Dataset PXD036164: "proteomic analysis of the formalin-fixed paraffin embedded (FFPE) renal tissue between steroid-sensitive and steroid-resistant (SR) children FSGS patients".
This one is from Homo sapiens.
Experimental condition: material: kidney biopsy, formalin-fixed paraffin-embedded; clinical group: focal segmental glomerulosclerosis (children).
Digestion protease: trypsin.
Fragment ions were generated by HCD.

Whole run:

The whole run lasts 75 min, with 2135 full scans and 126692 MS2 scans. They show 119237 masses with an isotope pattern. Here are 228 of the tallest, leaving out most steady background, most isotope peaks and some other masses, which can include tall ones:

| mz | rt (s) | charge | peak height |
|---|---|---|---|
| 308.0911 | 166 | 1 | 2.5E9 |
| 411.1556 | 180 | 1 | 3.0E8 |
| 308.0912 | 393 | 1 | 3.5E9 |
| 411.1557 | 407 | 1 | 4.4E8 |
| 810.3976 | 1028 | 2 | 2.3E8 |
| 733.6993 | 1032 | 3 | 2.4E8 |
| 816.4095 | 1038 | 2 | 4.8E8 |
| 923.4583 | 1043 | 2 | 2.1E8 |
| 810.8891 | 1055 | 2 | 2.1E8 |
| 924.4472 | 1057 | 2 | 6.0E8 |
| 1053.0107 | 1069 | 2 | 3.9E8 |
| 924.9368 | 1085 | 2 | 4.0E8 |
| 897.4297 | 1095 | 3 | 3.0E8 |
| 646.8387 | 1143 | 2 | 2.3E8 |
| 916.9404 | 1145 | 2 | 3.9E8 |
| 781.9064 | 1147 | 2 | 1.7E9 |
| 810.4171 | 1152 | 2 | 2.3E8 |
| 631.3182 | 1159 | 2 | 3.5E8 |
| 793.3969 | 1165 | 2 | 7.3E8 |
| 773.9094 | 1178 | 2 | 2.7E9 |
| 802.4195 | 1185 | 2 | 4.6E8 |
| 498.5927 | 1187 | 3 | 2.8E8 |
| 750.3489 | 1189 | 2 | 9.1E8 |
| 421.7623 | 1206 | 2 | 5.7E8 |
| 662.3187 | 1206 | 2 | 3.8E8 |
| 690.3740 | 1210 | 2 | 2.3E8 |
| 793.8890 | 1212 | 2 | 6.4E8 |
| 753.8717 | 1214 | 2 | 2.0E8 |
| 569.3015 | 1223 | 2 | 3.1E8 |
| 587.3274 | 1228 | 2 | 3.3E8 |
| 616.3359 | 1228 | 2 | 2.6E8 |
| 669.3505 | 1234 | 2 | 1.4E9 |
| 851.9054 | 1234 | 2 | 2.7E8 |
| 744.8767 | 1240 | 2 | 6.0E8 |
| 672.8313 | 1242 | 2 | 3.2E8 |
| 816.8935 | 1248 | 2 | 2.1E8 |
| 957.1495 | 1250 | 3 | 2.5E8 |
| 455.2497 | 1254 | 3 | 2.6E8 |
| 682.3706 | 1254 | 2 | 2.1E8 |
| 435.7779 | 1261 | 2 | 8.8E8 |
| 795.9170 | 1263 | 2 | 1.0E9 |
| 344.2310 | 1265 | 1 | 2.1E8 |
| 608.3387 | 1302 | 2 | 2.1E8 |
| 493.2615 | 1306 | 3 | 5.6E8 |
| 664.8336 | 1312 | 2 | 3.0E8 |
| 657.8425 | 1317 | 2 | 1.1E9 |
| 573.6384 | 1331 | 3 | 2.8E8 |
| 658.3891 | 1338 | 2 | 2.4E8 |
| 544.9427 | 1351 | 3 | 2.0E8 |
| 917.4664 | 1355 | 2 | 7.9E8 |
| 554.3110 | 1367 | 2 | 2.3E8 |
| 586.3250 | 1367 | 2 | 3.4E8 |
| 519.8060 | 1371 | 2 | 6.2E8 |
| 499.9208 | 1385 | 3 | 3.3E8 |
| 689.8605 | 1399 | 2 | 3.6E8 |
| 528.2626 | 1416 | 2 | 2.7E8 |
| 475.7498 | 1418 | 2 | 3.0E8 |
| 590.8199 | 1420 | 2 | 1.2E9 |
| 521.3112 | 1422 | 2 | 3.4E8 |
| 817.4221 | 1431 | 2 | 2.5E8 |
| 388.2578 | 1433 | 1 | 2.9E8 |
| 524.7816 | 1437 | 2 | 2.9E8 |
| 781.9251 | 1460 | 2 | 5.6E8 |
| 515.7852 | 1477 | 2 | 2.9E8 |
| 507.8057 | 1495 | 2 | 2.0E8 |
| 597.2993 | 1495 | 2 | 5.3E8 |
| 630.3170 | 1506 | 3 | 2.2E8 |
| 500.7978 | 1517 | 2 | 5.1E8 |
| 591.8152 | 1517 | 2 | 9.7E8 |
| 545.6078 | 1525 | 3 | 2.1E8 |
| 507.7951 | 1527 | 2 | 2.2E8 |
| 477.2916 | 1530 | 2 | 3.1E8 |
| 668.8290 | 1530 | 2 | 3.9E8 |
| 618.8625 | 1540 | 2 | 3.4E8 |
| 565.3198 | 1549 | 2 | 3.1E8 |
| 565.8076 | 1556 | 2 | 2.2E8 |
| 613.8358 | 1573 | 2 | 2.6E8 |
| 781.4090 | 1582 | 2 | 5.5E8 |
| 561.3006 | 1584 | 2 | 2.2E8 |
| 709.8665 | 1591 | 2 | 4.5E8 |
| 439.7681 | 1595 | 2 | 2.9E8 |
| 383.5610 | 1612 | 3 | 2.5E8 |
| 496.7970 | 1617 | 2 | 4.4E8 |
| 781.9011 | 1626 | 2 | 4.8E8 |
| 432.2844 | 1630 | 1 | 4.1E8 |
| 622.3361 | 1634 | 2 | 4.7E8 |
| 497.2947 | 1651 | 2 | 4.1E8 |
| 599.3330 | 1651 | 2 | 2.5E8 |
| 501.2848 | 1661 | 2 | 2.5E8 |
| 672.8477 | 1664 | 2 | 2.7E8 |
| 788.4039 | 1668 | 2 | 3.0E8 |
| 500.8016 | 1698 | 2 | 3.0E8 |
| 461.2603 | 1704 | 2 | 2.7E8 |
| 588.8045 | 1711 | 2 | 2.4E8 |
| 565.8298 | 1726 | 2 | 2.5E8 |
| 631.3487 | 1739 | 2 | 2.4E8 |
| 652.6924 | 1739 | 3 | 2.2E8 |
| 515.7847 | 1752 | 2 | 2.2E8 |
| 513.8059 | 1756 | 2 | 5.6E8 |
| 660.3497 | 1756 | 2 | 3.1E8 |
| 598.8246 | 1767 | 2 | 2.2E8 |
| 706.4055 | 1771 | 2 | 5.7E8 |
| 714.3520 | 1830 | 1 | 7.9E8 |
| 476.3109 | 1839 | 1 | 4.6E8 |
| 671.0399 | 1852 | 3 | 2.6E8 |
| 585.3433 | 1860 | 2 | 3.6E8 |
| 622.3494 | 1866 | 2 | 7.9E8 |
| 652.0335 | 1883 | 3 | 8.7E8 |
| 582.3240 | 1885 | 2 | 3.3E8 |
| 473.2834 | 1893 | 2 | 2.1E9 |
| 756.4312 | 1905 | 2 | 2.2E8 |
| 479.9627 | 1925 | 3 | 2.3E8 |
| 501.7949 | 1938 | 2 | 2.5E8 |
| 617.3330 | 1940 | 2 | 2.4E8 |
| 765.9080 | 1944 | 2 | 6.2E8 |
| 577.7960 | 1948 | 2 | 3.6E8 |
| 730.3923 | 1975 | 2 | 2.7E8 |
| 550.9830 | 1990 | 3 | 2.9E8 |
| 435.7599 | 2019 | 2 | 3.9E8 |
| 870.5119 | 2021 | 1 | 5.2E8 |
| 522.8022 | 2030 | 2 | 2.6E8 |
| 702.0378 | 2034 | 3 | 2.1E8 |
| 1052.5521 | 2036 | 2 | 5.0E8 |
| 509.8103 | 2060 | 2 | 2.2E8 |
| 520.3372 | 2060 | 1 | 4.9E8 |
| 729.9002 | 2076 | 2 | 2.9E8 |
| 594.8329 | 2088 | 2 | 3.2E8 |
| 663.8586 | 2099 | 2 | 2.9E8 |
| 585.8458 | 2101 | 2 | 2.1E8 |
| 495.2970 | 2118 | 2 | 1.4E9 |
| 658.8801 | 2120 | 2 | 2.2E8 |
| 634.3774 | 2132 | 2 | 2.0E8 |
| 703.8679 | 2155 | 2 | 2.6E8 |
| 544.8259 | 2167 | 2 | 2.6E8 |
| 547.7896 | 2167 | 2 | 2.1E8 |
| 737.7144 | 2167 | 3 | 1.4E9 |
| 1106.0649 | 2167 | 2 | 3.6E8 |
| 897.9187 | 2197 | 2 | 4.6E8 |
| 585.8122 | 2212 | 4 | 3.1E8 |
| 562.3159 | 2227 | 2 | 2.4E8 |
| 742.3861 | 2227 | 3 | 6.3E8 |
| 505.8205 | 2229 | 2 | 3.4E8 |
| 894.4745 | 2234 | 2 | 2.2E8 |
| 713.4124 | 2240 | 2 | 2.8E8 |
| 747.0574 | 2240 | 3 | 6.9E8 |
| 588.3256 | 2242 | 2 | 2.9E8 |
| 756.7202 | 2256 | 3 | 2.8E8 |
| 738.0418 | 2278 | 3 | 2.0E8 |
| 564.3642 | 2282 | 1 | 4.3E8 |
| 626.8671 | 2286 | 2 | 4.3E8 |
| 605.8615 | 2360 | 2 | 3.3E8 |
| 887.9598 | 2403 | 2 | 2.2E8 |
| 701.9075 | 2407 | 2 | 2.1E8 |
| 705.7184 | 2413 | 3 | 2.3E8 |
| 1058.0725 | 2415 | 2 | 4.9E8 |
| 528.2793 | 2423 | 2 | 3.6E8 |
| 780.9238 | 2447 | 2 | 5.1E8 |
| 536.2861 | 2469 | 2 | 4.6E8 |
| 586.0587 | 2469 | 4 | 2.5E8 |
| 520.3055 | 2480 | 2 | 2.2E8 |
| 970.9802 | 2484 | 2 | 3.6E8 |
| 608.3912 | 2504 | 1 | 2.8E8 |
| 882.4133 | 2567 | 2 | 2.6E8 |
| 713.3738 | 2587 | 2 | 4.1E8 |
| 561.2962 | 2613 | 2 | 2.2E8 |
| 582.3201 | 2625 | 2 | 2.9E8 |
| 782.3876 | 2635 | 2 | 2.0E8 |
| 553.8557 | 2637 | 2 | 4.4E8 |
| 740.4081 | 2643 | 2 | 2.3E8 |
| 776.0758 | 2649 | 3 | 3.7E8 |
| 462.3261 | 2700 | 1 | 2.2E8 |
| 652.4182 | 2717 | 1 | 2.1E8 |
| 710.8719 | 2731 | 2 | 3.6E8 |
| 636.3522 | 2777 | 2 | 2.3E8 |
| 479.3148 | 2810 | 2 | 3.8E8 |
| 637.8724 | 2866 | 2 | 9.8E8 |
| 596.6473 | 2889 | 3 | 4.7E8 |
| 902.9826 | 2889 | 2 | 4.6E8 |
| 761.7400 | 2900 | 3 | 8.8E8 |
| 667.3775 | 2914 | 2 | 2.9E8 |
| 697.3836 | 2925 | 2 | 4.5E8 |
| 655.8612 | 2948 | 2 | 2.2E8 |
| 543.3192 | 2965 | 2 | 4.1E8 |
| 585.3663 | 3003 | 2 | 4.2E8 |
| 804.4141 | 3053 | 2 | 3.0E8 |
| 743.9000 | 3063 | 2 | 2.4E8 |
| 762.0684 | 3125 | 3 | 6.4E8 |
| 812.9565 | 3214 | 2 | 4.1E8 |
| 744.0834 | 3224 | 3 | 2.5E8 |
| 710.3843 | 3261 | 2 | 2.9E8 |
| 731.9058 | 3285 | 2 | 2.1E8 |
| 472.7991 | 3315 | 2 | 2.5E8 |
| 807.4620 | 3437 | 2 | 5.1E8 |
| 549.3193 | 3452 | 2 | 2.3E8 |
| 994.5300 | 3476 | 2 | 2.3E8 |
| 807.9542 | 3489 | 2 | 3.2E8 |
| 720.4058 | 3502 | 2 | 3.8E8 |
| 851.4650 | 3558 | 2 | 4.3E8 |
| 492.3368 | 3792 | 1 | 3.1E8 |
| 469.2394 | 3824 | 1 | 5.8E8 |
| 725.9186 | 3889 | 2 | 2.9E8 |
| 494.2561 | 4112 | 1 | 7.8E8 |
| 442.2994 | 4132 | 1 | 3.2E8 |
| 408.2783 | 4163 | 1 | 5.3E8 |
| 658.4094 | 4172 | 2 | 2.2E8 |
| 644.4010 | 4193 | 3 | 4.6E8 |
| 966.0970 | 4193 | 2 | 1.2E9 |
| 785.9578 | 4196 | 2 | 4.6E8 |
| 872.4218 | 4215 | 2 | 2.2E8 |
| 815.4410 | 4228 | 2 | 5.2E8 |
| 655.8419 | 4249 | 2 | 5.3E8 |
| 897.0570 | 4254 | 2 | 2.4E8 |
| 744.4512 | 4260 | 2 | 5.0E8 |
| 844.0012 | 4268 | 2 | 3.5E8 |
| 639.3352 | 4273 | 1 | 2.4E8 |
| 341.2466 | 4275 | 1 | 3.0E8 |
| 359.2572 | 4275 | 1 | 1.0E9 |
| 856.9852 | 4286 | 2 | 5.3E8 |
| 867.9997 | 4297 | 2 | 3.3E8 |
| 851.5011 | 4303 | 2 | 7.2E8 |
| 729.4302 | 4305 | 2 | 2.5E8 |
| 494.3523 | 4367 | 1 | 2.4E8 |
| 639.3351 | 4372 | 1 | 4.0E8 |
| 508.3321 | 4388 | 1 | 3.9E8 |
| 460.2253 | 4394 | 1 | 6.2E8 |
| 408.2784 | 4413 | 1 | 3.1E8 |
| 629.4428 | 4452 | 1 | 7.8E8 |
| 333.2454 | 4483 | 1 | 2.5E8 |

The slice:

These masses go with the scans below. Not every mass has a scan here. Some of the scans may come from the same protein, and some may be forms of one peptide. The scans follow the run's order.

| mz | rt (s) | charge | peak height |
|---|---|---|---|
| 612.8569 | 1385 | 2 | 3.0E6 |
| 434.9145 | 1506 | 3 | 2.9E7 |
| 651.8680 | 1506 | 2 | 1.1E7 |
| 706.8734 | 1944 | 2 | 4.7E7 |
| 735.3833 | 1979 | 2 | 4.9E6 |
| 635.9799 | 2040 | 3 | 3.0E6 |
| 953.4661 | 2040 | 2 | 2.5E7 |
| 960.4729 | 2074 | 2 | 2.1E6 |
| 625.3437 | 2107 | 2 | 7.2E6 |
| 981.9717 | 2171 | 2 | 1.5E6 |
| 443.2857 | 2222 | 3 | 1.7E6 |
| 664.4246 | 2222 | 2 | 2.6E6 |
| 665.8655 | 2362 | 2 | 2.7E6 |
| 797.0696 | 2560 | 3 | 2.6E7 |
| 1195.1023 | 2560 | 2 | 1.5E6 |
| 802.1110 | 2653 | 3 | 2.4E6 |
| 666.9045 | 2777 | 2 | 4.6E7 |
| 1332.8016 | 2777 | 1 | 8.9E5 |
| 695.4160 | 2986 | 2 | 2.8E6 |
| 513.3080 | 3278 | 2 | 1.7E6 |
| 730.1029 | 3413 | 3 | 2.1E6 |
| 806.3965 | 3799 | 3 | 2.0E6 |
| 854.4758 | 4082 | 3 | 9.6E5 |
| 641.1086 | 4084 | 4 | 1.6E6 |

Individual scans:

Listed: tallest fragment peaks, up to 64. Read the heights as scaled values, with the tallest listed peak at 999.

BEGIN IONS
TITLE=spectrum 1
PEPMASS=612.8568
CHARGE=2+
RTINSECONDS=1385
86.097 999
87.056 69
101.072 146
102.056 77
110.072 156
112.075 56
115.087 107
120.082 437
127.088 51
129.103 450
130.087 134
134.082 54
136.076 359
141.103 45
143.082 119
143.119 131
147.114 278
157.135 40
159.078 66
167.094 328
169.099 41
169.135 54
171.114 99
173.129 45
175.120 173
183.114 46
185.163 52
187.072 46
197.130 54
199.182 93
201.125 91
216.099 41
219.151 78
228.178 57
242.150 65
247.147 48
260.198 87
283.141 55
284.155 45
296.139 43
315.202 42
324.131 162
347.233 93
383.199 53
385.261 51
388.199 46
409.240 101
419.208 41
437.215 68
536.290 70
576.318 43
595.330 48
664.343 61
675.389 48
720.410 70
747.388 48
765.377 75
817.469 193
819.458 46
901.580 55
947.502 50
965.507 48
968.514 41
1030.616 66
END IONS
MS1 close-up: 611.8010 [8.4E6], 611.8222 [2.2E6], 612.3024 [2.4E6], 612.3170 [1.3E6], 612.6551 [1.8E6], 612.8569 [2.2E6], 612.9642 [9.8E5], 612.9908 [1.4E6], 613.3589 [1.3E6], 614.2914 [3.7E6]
Peak labels: y1 +K 147.114; y2 +L 260.198; y3 +S 347.233; y8 901.580; y9 +E 1030.616; b2 +H[+57.0215]E 324.131; b3 +I 437.215; b4 +V 536.290; b5 +Q 664.343; b6^2 +T 383.199; b8 +LS 965.507; y1-H2O 129.103; y1-NH3 130.087; b3-H2O 419.208; b6-H2O 747.388; b8-H2O 947.502; a1 167.094; a2 296.139; internal LS-CO 173.129; internal LS-H2O 183.114; internal LS 201.125; immonium L/I 86.097; immonium Q 101.072; immonium E 102.056; immonium H 110.072
Candidate sequences:
- H[+57.0215]EIVQTLSLK: 75%
- [+57.0215]-HEIVQTLSLK: 15%
Too few site-determining ions to place the modification firmly.
Protein: Methanethiol oxidase (SELENBP1, Q13228)

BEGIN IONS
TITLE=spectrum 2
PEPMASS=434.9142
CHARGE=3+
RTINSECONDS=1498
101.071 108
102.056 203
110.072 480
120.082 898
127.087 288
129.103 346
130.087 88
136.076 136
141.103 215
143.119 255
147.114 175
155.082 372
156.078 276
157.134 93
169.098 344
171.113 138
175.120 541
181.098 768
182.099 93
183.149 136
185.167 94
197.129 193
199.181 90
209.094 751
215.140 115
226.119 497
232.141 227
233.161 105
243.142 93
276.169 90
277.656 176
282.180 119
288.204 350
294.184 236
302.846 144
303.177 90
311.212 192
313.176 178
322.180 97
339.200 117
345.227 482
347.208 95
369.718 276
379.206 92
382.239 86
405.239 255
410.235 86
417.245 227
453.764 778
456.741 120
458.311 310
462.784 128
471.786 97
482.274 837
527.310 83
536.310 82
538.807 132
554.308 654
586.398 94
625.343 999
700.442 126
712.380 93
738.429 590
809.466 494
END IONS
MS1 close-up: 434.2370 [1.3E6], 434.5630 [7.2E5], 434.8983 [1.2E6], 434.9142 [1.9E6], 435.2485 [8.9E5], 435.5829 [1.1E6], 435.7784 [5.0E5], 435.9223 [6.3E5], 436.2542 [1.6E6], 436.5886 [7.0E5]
Peak labels: y1 +R 175.120; y2 +L 288.204; y3 +E 417.245; y4 +H 554.308; y4^2 277.656; y5 +A 625.343; y5^2 313.176; y6 +L 738.429; y6^2 369.718; y7 +A 809.466; y7^2 405.239; y8^2 +P 453.764; y9^2 +G 482.274; b2-H2O 209.094; b3-H2O 322.180; a1 102.056; internal GP-CO 127.087; internal PA-CO 141.103; internal LG-CO 143.119; internal GP 155.082; internal PA 169.098; internal LG 171.113; internal GPA 226.119; internal PAL 282.180; immonium H 110.072
Candidate sequences:
- EPLGPALAHELR: 99%
Protein: Methanethiol oxidase (SELENBP1, Q13228)

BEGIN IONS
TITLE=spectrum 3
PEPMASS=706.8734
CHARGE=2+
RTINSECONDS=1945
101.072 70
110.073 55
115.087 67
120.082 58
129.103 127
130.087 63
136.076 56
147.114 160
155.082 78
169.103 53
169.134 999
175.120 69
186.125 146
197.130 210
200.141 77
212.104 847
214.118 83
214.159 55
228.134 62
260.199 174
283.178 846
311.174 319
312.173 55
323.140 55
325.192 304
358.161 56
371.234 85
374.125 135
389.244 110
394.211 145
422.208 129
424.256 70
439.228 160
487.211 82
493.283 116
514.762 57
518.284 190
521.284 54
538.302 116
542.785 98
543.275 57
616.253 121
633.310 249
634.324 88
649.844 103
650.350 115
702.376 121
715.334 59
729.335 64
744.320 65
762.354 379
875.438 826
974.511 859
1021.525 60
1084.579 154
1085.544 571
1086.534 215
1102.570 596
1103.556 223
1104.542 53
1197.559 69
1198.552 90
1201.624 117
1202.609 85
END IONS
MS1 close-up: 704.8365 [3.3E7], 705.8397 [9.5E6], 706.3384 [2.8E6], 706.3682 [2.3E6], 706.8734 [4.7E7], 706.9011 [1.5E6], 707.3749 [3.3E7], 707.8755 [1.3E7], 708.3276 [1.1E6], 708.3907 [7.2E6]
Peak labels: y1 +K 147.114; y2 +L 260.199; y3 +E 389.244; y4 +E 518.284; y5 +D 633.310; y6 +E 762.354; y7 +L 875.438; y8 +V 974.511; y9 +Q 1102.570; y10 +V 1201.624; y11^2 +P 649.844; b3 +GGP 212.104; b4 +V 311.174; b5 +Q 439.228; b6 +V 538.302; y1-H2O 129.103; y1-NH3 130.087; y3-H2O 371.234; y9-NH3 1085.544; y9-H2O^2 542.785; y9-NH3^2 543.275; b5-NH3 422.208; a4 283.178; internal GP 155.082; internal PV-CO 169.134; internal PV 197.130; internal VQ-CO 200.141; internal VQ 228.134; internal LED 358.161; internal PVQV 424.256; immonium Q 101.072; y11^2 M+1 650.350
Candidate sequences:
- GGPVQVLEDEELK: 99%
Protein: Methanethiol oxidase (SELENBP1, Q13228)

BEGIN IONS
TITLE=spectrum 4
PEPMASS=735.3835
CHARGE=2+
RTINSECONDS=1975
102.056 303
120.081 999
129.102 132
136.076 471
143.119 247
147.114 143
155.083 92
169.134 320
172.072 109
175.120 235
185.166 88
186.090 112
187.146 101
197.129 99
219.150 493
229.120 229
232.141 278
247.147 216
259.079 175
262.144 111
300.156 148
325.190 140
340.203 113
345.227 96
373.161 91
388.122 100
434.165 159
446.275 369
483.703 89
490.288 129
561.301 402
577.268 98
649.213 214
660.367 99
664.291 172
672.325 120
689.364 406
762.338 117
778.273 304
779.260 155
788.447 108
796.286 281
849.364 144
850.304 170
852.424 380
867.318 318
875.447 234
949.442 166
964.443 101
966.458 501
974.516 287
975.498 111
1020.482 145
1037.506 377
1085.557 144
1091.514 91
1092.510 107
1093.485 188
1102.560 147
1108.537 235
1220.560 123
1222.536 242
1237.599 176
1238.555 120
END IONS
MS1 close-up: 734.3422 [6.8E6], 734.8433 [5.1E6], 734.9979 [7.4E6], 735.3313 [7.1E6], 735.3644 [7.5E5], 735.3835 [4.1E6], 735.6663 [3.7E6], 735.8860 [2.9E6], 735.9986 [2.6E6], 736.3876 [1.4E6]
Peak labels: y1 +K 147.114; y6 762.338; y7 +L 875.447; y8 +V 974.516; y9 +Q 1102.560; b2 +[+57.0215]-GG 172.072; y1-H2O 129.102; y6-NH3^2 373.161; y9-NH3 1085.557; immonium E 102.056
Candidate sequences:
- [+57.0215]-GGPVQVLEDEELK: 30%
Protein: Methanethiol oxidase (SELENBP1, Q13228), if the peptide is right

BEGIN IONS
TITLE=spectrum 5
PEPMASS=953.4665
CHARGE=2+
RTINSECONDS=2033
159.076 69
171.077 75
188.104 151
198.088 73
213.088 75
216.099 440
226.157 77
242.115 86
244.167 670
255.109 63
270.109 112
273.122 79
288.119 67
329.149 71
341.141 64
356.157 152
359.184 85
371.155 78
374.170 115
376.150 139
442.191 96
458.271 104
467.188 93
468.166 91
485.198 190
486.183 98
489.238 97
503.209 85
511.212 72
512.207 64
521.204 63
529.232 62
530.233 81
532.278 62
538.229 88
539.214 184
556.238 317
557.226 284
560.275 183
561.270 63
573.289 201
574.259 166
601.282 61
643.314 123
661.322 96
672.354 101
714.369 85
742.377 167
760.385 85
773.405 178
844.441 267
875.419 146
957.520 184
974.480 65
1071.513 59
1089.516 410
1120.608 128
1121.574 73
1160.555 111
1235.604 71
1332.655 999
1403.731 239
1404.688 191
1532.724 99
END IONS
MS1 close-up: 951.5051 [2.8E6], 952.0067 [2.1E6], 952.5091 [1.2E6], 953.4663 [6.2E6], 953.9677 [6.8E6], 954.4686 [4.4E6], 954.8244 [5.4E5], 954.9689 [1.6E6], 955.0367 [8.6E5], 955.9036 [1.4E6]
Peak labels: y2 +PK 244.167; y5 +DVD 573.289; y6 +V 672.354; y7 +T 773.405; y8 +A 844.441; y9 +L 957.520; y10 +Y 1120.608; y11 +D 1235.604; y12 +P 1332.655; y13 +A 1403.731; y14 +E 1532.724; b2 +NT 216.099; b3 +G 273.122; b4 +T 374.170; b5 +E 503.209; y2-H2O 226.157; b2-H2O 198.088; b3-H2O 255.109; b4-H2O 356.157; b5-H2O 485.198; b5-NH3 486.183; b6-H2O 556.238; b6-NH3 557.226; a2 188.104; internal TG 159.076; internal PD 213.088; internal GTE-H2O 270.109; internal GTE 288.119; internal PDY 376.150; internal PDYL 489.238; internal PDYLA 560.275; internal PDYLAT 661.322
Candidate sequences:
- NTGTEAPDYLATVDVDPK: 99%
Protein: Methanethiol oxidase (SELENBP1, Q13228)

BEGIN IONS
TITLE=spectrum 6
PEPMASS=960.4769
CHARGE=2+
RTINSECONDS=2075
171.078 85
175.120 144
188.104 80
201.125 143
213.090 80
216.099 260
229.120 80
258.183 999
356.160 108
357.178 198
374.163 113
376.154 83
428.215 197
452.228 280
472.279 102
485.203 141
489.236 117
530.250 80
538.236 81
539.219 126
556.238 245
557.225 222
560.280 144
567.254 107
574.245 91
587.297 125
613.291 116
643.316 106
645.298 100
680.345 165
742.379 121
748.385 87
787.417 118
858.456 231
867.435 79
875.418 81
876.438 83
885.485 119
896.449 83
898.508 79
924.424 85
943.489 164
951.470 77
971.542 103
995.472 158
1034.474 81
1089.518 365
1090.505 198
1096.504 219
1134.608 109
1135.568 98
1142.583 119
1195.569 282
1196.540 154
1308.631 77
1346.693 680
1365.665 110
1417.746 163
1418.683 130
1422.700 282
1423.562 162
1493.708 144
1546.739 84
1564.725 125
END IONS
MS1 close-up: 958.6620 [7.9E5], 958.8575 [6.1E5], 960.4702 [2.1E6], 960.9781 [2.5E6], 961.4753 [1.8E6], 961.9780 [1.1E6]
Peak labels: -
Candidate sequences: no reliable match

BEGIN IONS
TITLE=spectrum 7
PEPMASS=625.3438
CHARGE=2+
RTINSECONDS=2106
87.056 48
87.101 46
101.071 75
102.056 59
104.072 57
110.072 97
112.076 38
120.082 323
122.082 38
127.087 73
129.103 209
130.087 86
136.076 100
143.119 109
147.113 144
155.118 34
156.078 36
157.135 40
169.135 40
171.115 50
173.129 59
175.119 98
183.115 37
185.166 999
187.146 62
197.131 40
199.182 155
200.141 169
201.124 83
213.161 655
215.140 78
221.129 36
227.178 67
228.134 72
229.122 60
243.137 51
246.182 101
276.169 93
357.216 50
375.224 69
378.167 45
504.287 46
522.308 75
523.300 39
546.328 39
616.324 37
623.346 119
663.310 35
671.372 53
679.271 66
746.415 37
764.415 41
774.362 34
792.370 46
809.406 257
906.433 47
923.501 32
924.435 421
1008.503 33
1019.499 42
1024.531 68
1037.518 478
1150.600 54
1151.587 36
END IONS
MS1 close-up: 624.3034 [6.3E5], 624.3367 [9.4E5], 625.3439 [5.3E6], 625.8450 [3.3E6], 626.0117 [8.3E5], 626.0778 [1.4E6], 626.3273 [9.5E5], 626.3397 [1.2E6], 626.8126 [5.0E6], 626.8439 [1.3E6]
Peak labels: y1 +K 147.113; y2 +V 246.182; y3 +E 375.224; y5 +TF 623.346; y7 +GE 809.406; y8 +D 924.435; y9 +L 1037.518; y10 +L 1150.600; b2 +VL 213.161; y1-H2O 129.103; y1-NH3 130.087; y3-H2O 357.216; y4-H2O 504.287; y8-H2O 906.433; y9-H2O 1019.499; a2 185.166; internal LL-CO 199.182; internal LL 227.178; internal ETF 378.167; immonium E 102.056; immonium F 120.082
Candidate sequences:
- VLLDGETFEVK: 99%
Protein: Methanethiol oxidase (SELENBP1, Q13228)

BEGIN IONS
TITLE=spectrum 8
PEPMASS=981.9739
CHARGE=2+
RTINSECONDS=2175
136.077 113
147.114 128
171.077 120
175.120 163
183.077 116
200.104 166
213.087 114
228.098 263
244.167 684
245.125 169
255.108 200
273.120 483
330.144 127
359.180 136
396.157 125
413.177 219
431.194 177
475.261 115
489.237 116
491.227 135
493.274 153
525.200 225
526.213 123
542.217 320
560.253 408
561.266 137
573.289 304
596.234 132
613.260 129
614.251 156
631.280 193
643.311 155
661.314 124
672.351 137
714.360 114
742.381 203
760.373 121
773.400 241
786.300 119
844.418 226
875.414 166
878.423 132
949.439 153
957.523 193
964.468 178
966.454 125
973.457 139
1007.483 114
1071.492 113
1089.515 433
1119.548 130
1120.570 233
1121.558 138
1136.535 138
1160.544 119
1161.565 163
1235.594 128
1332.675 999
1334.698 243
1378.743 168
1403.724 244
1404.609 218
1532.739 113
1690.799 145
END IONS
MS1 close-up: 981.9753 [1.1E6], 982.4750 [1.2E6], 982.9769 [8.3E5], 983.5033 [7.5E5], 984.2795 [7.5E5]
Relative to scan 5, the neutral mass is about 57.01 Da heavier. The peaks in common include scan 5's y5, y6, y7, y9, y11, y12, y13 and y14. Moved by the same mass: scan 5's b2 to 273.120, b3 to 330.144, b4 to 431.194.
Peak labels: y1 +K 147.114; y2 +P 244.167; y5 +DVD 573.289; y6 +V 672.351; y7 +T 773.400; y9 +LA 957.523; y10 +Y 1120.570; y11 +D 1235.594; y12 +P 1332.675; y13 +A 1403.724; y14 +E 1532.739; y16 +GT 1690.799; b2 +[+57.0215]-NT 273.120; b3 +G 330.144; b4 +T 431.194; b6 +EA 631.280; b2-H2O 255.108; b4-H2O 413.177; b5-H2O 542.217; b6-H2O 613.260; b6-NH3 614.251; a2 245.125; parent-NH3^2 973.457; internal PD 213.087; internal PDYL 489.237; immonium Y 136.077
Candidate sequences:
- [+57.0215]-NTGTEAPDYLATVDVDPK: 65%
Protein: Methanethiol oxidase (SELENBP1, Q13228), if the peptide is right

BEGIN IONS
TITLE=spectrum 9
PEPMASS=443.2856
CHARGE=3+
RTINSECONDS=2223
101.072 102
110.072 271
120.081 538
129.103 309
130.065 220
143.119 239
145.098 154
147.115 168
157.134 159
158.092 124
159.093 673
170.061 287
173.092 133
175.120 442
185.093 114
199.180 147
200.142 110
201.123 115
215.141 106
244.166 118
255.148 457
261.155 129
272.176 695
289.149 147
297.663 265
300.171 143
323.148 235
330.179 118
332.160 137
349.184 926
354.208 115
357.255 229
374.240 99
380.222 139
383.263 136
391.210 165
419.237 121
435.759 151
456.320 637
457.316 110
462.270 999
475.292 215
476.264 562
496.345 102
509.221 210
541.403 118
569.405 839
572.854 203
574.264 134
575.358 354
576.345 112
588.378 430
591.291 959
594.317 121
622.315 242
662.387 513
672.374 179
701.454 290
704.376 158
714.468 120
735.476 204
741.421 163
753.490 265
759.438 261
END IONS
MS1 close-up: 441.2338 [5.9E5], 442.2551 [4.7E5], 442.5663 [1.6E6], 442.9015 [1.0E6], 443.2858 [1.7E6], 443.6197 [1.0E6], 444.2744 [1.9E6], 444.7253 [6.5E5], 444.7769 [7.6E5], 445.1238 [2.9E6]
Peak labels: y1 +R 175.120; y3 +SS 349.184; y4 +I 462.270; y5 +L 575.358; y6 +S 662.387; y7 +P 759.438; y7^2 380.222; b2 +TK[+14.0157] 244.166; b3 +L 357.255; b4 +V 456.320; b5 +L 569.405; b7 +PS 753.490; y1-NH3 158.092; y3-NH3 332.160; b7-H2O 735.476
Candidate sequences:
- TK[+14.0157]LVLPSLISSR: 85%
Protein: Methanethiol oxidase (SELENBP1, Q13228)

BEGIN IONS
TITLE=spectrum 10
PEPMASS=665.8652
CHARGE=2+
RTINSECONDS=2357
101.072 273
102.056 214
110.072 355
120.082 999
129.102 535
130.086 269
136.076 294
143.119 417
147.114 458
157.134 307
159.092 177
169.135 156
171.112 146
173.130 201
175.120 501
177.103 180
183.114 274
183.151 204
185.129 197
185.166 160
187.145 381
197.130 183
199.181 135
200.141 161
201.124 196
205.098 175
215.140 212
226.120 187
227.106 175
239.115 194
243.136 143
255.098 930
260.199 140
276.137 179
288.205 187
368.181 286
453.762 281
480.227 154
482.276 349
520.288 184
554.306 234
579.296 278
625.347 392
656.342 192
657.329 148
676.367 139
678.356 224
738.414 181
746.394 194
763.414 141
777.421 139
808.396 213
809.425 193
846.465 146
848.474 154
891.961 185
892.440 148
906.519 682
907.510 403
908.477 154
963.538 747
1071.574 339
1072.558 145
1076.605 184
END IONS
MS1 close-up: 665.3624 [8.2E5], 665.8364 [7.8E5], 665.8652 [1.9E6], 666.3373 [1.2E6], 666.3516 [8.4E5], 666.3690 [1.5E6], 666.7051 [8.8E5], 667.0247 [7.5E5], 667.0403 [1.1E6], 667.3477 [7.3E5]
Relative to scan 2, the neutral mass is about 28.00 Da heavier. Recurring here: scan 2's y1, y2, y4, y5, y6, y8^2 and y9^2.
Peak labels: y1 +R 175.120; y2 +L 288.205; y4 +HE 554.306; y5 +A 625.347; y6 +L 738.414; y8 +PA 906.519; y8^2 453.762; y9 +G 963.538; y9^2 482.276; y10 +L 1076.605; b2 +[+27.9949]-EP 255.098; b3 +L 368.181; b8 777.421; a2 227.106; internal GPA 226.120; immonium E 102.056; immonium H 110.072
Candidate sequences:
- [+27.9949]-EPLGPALAHELR: 80%
Protein: Methanethiol oxidase (SELENBP1, Q13228), if the peptide is right

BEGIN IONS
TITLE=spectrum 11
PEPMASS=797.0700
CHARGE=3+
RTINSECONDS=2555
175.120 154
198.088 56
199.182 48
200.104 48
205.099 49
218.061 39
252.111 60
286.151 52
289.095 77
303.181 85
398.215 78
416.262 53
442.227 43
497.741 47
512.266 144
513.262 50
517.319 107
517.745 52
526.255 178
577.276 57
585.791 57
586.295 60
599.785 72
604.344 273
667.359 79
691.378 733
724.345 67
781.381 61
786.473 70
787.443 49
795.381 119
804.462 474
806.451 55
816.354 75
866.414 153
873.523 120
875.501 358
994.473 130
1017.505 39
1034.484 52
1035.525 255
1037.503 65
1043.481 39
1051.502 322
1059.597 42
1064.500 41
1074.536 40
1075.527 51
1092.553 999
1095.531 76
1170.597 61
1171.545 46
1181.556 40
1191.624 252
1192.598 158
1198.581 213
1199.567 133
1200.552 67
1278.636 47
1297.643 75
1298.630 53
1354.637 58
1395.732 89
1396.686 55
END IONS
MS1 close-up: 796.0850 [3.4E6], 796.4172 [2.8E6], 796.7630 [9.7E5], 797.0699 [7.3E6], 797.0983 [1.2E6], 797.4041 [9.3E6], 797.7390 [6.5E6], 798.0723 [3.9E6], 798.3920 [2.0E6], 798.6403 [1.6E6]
Peak labels: y1 +R 175.120; y2 +Q 303.181; y3 +I 416.262; y4 +T 517.319; y5 +S 604.344; y6 +S 691.378; y7 +L 804.462; y8 +A 875.501; y9 +C[+57.0215] 1035.525; y10 +G 1092.553; y11 +V 1191.624; y13 +GF 1395.732; b3 +FLH 398.215; b4 +N 512.266; b6 +PD 724.345; b7 +A 795.381; b8 +A 866.414; b9 +Q 994.473; b9^2 497.741; b10 +G 1051.502; b10^2 526.255; b11 +F 1198.581; b11^2 599.785; b12 +V 1297.643; y2-NH3 286.151; y7-NH3 787.443; y9-H2O 1017.505; y10-H2O 1074.536; y10-NH3 1075.527; b10-NH3 1034.484; b10-NH3^2 517.745; b11-NH3 1181.556; internal AQ 200.104; internal GF 205.099; internal GC[+57.0215] 218.061; internal HN 252.111; internal GC[+57.0215]A 289.095
Candidate sequences:
- FLHNPDAAQGFVGC[+57.0215]ALSSTIQR: 99%
Protein: Methanethiol oxidase (SELENBP1, Q13228)

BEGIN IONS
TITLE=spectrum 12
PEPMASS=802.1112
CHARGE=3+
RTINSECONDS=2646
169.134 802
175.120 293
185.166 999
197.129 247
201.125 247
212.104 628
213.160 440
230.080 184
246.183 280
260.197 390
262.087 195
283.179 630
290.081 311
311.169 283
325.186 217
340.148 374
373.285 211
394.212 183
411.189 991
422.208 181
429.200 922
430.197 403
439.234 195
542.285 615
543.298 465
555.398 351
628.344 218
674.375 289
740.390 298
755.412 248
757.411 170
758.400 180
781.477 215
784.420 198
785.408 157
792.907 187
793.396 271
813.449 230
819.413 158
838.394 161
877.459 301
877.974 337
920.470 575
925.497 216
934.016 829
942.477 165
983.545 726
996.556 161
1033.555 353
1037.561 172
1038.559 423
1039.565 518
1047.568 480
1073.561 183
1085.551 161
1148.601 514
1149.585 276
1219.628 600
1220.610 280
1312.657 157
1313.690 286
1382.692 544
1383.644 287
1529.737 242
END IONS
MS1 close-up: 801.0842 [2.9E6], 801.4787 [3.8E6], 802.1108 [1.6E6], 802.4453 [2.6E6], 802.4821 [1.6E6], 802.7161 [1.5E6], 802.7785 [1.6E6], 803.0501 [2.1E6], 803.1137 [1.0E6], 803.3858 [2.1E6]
Peak labels: y2 +VK 246.183; y7 781.477; y9 +SQ 996.556; y15^2 877.459; y16^2 +L 934.016; y17^2 +V 983.545; y18^2 +Q 1047.568; b3 +GGP 212.104; b4 +V 311.169; b5 +Q 439.234; y16-NH3^2 925.497; y18-H2O^2 1038.559; b5-NH3 422.208; a4 283.179; internal PVQ 325.186
Candidate sequences:
- GGPVQVLEDEELK[+14.0157]SQPEPLVVK: 15%
- GGPVQVLEDEE[+14.0157]LKSQPEPLVVK: 5%
- GGPVQVLE[+14.0157]DEELKSQPEPLVVK: 5%
- GGPVQVLEDE[+14.0157]ELKSQPEPLVVK: 5%
Too few site-determining ions to place the modification firmly.
Protein: Methanethiol oxidase (SELENBP1, Q13228), if the peptide is right

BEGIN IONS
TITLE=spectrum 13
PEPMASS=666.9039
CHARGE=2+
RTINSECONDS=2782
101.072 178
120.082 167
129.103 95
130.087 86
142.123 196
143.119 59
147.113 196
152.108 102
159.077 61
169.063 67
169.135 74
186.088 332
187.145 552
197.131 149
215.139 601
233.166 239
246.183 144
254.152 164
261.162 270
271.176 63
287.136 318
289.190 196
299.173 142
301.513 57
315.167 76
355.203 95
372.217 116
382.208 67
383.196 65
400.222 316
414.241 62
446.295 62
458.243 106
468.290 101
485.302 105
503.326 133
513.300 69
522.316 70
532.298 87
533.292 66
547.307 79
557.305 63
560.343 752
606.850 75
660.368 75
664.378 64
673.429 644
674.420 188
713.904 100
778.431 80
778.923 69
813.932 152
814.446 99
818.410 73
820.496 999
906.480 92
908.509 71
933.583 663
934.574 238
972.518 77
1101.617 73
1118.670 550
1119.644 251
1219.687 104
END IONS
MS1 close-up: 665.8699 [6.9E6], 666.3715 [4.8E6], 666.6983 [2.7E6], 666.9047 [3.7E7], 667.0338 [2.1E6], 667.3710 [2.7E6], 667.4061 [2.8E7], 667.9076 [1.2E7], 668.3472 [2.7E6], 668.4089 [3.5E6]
Peak labels: y1 +K 147.113; y2 +V 246.183; y4 +SI 446.295; y5 +G 503.326; y6 +G 560.343; y7 +L 673.429; y8 +F 820.496; y9 +L 933.583; y11 +GQ 1118.670; y12 +T 1219.687; b2 +LT 215.139; b4 +GQ 400.222; b5 +L 513.300; b6 +F 660.368; y1-H2O 129.103; y1-NH3 130.087; y5-H2O 485.302; y10-H2O^2 522.316; y11-NH3 1101.617; b2-H2O 197.131; b3-H2O 254.152; b4-H2O 382.208; b4-NH3 383.196; a2 187.145; internal TG 159.077; internal GQ 186.088; internal LF-CO 233.166; internal LF 261.162; internal TGQ 287.136; internal GQL 299.173; internal LGGS 315.167; immonium Q 101.072; immonium F 120.082
Candidate sequences:
- LTGQLFLGGSIVK: 99%
Protein: Methanethiol oxidase (SELENBP1, Q13228)

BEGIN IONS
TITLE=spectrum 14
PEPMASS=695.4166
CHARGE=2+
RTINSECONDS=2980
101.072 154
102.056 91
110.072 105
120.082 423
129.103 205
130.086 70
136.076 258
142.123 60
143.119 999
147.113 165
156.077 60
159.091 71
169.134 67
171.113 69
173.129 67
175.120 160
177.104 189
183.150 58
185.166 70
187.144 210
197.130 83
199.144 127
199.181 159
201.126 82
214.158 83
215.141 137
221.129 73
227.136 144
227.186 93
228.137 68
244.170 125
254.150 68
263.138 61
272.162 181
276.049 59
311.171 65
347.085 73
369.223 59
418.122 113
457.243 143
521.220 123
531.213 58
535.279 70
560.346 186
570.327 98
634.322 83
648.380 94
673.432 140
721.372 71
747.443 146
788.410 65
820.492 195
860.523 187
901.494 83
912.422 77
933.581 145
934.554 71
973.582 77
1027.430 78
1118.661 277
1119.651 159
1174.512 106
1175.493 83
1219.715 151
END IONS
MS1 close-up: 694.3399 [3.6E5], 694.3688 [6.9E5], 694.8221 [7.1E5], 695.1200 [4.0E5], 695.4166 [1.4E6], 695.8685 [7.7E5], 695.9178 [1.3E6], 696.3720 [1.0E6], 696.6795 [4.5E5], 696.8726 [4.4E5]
Relative to scan 13, the neutral mass is about 57.03 Da heavier. Recurring here: that scan's y1, y6, y7, y8, y9 and y11. Moved by the same mass: scan 13's b2 to 272.162, b4 to 457.243, b5 to 570.327.
Peak labels: y1 +K 147.113; y6 560.346; y7 +L 673.432; y8 +F 820.492; y9 +L 933.581; y11 +GQ 1118.661; y12 +T 1219.715; b1 +[+57.0215]-L 171.113; b2 +T 272.162; b4 +GQ 457.243; b5 +L 570.327; y1-H2O 129.103; y1-NH3 130.086; b2-H2O 254.150; b3-H2O 311.171; a1 143.119; a2 244.170; internal SI-CO 173.129; internal SI 201.126; internal LGG 228.137; immonium Q 101.072; immonium F 120.082
Candidate sequences:
- [+57.0215]-LTGQLFLGGSIVK: 85%
Protein: Methanethiol oxidase (SELENBP1, Q13228)

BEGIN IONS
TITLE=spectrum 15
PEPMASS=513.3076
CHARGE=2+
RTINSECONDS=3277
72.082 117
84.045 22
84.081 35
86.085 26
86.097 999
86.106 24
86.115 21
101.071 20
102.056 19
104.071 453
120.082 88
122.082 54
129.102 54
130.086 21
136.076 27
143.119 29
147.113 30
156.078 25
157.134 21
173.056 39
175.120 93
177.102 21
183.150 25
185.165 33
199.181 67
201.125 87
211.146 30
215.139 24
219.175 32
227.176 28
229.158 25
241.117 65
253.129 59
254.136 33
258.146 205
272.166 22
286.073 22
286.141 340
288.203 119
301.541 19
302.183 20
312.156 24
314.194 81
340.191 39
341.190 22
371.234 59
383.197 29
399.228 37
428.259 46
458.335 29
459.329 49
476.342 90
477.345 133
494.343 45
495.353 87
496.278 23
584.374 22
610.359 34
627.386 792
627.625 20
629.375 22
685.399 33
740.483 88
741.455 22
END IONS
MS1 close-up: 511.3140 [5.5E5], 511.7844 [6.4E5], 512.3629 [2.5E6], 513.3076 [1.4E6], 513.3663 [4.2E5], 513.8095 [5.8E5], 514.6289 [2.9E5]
Peak labels: y1 +R 175.120; y2 +I 288.203; y5 +PLE 627.386; y5^2 314.194; b2 +DG 173.056; b3 +L 286.141; b4 +I 399.228; b5 +P 496.278; y5-NH3 610.359; a3 258.146; internal IP-CO 183.150; internal LI-CO 199.181; internal IP 211.146; internal LI 227.176; internal PLE 340.191; immonium E-H2O 84.045; immonium L/I 86.097; immonium E 102.056
Candidate sequences:
- DGLIPLEIR: 99%
Protein: Methanethiol oxidase (SELENBP1, Q13228)

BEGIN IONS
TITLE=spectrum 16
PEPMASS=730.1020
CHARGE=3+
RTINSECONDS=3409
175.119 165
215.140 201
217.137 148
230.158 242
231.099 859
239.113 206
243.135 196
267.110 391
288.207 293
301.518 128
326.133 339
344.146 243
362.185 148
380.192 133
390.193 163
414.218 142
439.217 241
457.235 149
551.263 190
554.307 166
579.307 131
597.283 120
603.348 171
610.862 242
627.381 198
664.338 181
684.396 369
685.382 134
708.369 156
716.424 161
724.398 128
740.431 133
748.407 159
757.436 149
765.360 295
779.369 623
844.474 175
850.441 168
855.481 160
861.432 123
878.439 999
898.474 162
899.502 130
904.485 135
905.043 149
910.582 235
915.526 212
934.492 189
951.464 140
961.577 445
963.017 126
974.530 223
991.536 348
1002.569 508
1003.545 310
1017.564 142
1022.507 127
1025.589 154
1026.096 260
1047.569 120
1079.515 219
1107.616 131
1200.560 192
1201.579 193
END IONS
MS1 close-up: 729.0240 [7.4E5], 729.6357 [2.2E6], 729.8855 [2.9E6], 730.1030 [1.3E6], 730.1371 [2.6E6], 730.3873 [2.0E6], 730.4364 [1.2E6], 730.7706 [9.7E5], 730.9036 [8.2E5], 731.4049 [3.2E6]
Against scan 15, this peptide measures about 1162.68 Da heavier. Recurring here: that scan's y1, y2 and y5.
Peak labels: y1 +R 175.119; y2 +I 288.207; y5 +PLE 627.381; y8 +GLI 910.582; y9 +D 1025.589; y16^2 905.043; y17^2 +I 961.577; y18^2 +E 1026.096; b2 +HE 267.110; b3 +I 380.192; b6 +VQT 708.369; b3-H2O 362.185; b9-H2O 1003.545; a2 239.113
Candidate sequences:
- HEIVQTLSLK[+14.0157]DGLIPLEIR: 65%
Protein: Methanethiol oxidase (SELENBP1, Q13228), if the peptide is right

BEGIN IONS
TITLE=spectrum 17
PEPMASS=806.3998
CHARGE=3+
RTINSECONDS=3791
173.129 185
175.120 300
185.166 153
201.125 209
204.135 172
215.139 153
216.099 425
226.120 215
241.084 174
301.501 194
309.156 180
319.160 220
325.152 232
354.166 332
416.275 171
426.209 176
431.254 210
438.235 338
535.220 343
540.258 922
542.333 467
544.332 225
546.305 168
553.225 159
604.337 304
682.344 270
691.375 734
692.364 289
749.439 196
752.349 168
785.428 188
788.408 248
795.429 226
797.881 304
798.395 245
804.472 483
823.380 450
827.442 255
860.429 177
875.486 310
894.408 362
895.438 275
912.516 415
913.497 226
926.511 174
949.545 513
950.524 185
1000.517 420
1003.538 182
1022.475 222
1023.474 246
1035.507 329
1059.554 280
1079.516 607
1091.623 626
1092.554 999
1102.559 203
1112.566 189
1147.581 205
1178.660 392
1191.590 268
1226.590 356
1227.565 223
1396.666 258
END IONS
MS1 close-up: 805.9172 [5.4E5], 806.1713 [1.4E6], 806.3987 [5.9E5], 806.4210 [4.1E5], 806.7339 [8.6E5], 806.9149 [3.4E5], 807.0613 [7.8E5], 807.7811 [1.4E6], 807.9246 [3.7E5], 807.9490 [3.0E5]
Against scan 11, the neutral mass is about 27.99 Da heavier. Shared peaks include that scan's y1, y5, y6, y7, y8, y9 and y10. Moved by the same mass: scan 11's b3 to 426.209, b4 to 540.258, b6 to 752.349, b7 to 823.380, b8 to 894.408.
Peak labels: y1 +R 175.120; y5 604.337; y6 +S 691.375; y7 +L 804.472; y8 +A 875.486; y9 +C[+57.0215] 1035.507; y10 +G 1092.554; b3 +[+27.9949]-FLH 426.209; b4 +N 540.258; b5^2 +P 319.160; b6 +D 752.349; b7 +A 823.380; b8 +A 894.408; b9 +Q 1022.475; y21-H2O^2 1112.566; b9 M+1 1023.474
Candidate sequences:
- [+27.9949]-FLHNPDAAQGFVGC[+57.0215]ALSSTIQR: 80%
Protein: Methanethiol oxidase (SELENBP1, Q13228), if the peptide is right

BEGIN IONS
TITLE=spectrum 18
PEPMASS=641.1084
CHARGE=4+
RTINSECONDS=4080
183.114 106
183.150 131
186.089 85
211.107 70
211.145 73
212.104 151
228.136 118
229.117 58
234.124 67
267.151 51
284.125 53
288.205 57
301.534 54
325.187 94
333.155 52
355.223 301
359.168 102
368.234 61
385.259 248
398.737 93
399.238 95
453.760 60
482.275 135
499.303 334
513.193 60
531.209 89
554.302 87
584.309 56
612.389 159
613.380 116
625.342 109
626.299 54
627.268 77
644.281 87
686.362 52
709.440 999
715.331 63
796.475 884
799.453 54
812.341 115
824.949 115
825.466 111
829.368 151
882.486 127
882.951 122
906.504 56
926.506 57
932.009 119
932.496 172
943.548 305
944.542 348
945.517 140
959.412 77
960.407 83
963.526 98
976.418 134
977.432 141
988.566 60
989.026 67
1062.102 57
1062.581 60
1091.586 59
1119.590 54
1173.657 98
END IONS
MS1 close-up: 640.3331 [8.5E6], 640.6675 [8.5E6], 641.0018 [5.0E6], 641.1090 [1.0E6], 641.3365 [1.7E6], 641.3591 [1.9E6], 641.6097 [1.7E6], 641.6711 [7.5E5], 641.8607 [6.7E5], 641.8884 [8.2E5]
Against scan 2, this peptide measures about 1258.68 Da heavier. The peaks in common include scan 2's y2, y4, y5, y8^2 and y9^2.
Peak labels: y2 +LR 288.205; y4 +HE 554.302; y5 +A 625.342; y8 +PAL 906.504; y8^2 453.760; y9 +G 963.526; y9^2 482.275; y11 +PL 1173.657; y15^2 824.949; y16^2 +D 882.486; y17^2 +V 932.009; y18^2 +L 988.566; y19^2 +F 1062.102; b2 +LN 228.136; b3 +P 325.187; y3-H2O 399.238; y9-H2O 945.517; b2-NH3 211.107; b12-NH3^2 686.362; internal PNF 359.168
Candidate sequences:
- LNPNFLVDFGK[+14.0157]EPLGPALAHELR: 60%
- LNPNFLVDFGKE[+14.0157]PLGPALAHELR: 25%
- LNPNFLVD[+14.0157]FGKEPLGPALAHELR: 5%
Too few site-determining ions to place the modification firmly.
Protein: Methanethiol oxidase (SELENBP1, Q13228)

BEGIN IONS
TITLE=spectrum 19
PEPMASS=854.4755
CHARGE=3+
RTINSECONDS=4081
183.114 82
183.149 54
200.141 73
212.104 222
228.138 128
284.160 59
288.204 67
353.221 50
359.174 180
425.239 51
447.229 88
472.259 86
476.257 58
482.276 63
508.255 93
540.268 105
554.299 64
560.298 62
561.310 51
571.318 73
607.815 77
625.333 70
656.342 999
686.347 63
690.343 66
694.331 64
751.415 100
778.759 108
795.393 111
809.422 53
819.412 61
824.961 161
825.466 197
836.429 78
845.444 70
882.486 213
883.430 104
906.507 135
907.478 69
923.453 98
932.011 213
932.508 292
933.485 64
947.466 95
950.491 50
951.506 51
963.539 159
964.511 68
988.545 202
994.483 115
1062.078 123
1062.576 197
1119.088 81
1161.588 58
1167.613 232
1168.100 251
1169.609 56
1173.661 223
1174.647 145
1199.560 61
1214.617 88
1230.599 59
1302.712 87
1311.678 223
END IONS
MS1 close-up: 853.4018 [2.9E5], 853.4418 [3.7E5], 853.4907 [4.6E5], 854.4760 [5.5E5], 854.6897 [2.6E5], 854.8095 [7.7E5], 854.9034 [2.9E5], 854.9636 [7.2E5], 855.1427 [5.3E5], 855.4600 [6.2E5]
Compared with scan 2, the neutral mass is about 1258.68 Da heavier. Shared peaks include scan 2's y2, y4, y5 and y9^2.
Peak labels: y2 +LR 288.204; y4 +HE 554.299; y5 +A 625.333; y8 +PAL 906.507; y9 +G 963.539; y9^2 482.276; y11 +PL 1173.661; y12 +E 1302.712; y14^2 +GK[+14.0157] 751.415; y15^2 +F 824.961; y16^2 +D 882.486; y17^2 +V 932.011; y18^2 +L 988.545; y19^2 +F 1062.078; y20^2 +N 1119.088; y21^2 +P 1167.613; b2 +LN 228.138; b12-NH3^2 686.347; a2 200.141; internal PNFLV 571.318; y15^2 M+1 825.466; y17^2 M+1 932.508; y19^2 M+1 1062.576
Candidate sequences:
- LNPNFLVDFGK[+14.0157]EPLGPALAHELR: 85%
Protein: Methanethiol oxidase (SELENBP1, Q13228)

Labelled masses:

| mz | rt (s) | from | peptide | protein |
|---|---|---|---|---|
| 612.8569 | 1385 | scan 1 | H[+57.0215]EIVQTLSLK (site uncertain) | SELENBP1 |
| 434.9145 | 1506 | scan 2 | EPLGPALAHELR | SELENBP1 |
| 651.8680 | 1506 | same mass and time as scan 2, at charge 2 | EPLGPALAHELR | SELENBP1 |
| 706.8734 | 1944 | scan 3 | GGPVQVLEDEELK | SELENBP1 |
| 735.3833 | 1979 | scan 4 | [+57.0215]-GGPVQVLEDEELK (only a guess) | SELENBP1, if the peptide is right |
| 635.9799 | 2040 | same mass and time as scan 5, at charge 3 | NTGTEAPDYLATVDVDPK | SELENBP1 |
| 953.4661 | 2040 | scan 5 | NTGTEAPDYLATVDVDPK | SELENBP1 |
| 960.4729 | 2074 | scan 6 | unlabelled | - |
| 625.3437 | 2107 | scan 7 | VLLDGETFEVK | SELENBP1 |
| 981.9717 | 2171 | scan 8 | [+57.0215]-NTGTEAPDYLATVDVDPK (uncertain) | SELENBP1, if the peptide is right |
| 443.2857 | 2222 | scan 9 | TK[+14.0157]LVLPSLISSR | SELENBP1 |
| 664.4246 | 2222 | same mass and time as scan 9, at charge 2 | TK[+14.0157]LVLPSLISSR | SELENBP1 |
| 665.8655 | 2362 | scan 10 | [+27.9949]-EPLGPALAHELR (uncertain) | SELENBP1, if the peptide is right |
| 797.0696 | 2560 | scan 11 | FLHNPDAAQGFVGC[+57.0215]ALSSTIQR | SELENBP1 |
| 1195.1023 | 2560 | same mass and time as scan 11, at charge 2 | FLHNPDAAQGFVGC[+57.0215]ALSSTIQR | SELENBP1 |
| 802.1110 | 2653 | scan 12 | GGPVQVLEDEELK[+14.0157]SQPEPLVVK (only a guess) | SELENBP1, if the peptide is right |
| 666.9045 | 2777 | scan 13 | LTGQLFLGGSIVK | SELENBP1 |
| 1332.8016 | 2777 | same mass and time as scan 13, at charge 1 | LTGQLFLGGSIVK | SELENBP1 |
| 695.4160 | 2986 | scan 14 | [+57.0215]-LTGQLFLGGSIVK | SELENBP1 |
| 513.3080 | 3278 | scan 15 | DGLIPLEIR | SELENBP1 |
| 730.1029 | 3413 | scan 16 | HEIVQTLSLK[+14.0157]DGLIPLEIR (uncertain) | SELENBP1, if the peptide is right |
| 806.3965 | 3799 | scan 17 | [+27.9949]-FLHNPDAAQGFVGC[+57.0215]ALSSTIQR (uncertain) | SELENBP1, if the peptide is right |
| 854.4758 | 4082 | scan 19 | LNPNFLVDFGK[+14.0157]EPLGPALAHELR | SELENBP1 |
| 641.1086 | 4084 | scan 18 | LNPNFLVDFGK[+14.0157]EPLGPALAHELR (site uncertain) | SELENBP1 |

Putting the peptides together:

- Scans 1, 2, 3, 5, 7, 9, 11, 13, 14, 15, 18 and 19: 10 peptides of Methanethiol oxidase (SELENBP1, Q13228). These scans cover residues 35-52, 92-103, 164-174, 236-276, 345-370 and 438-460 of its 472 residues. Scans 4, 8, 10, 12, 16 and 17 may belong here too.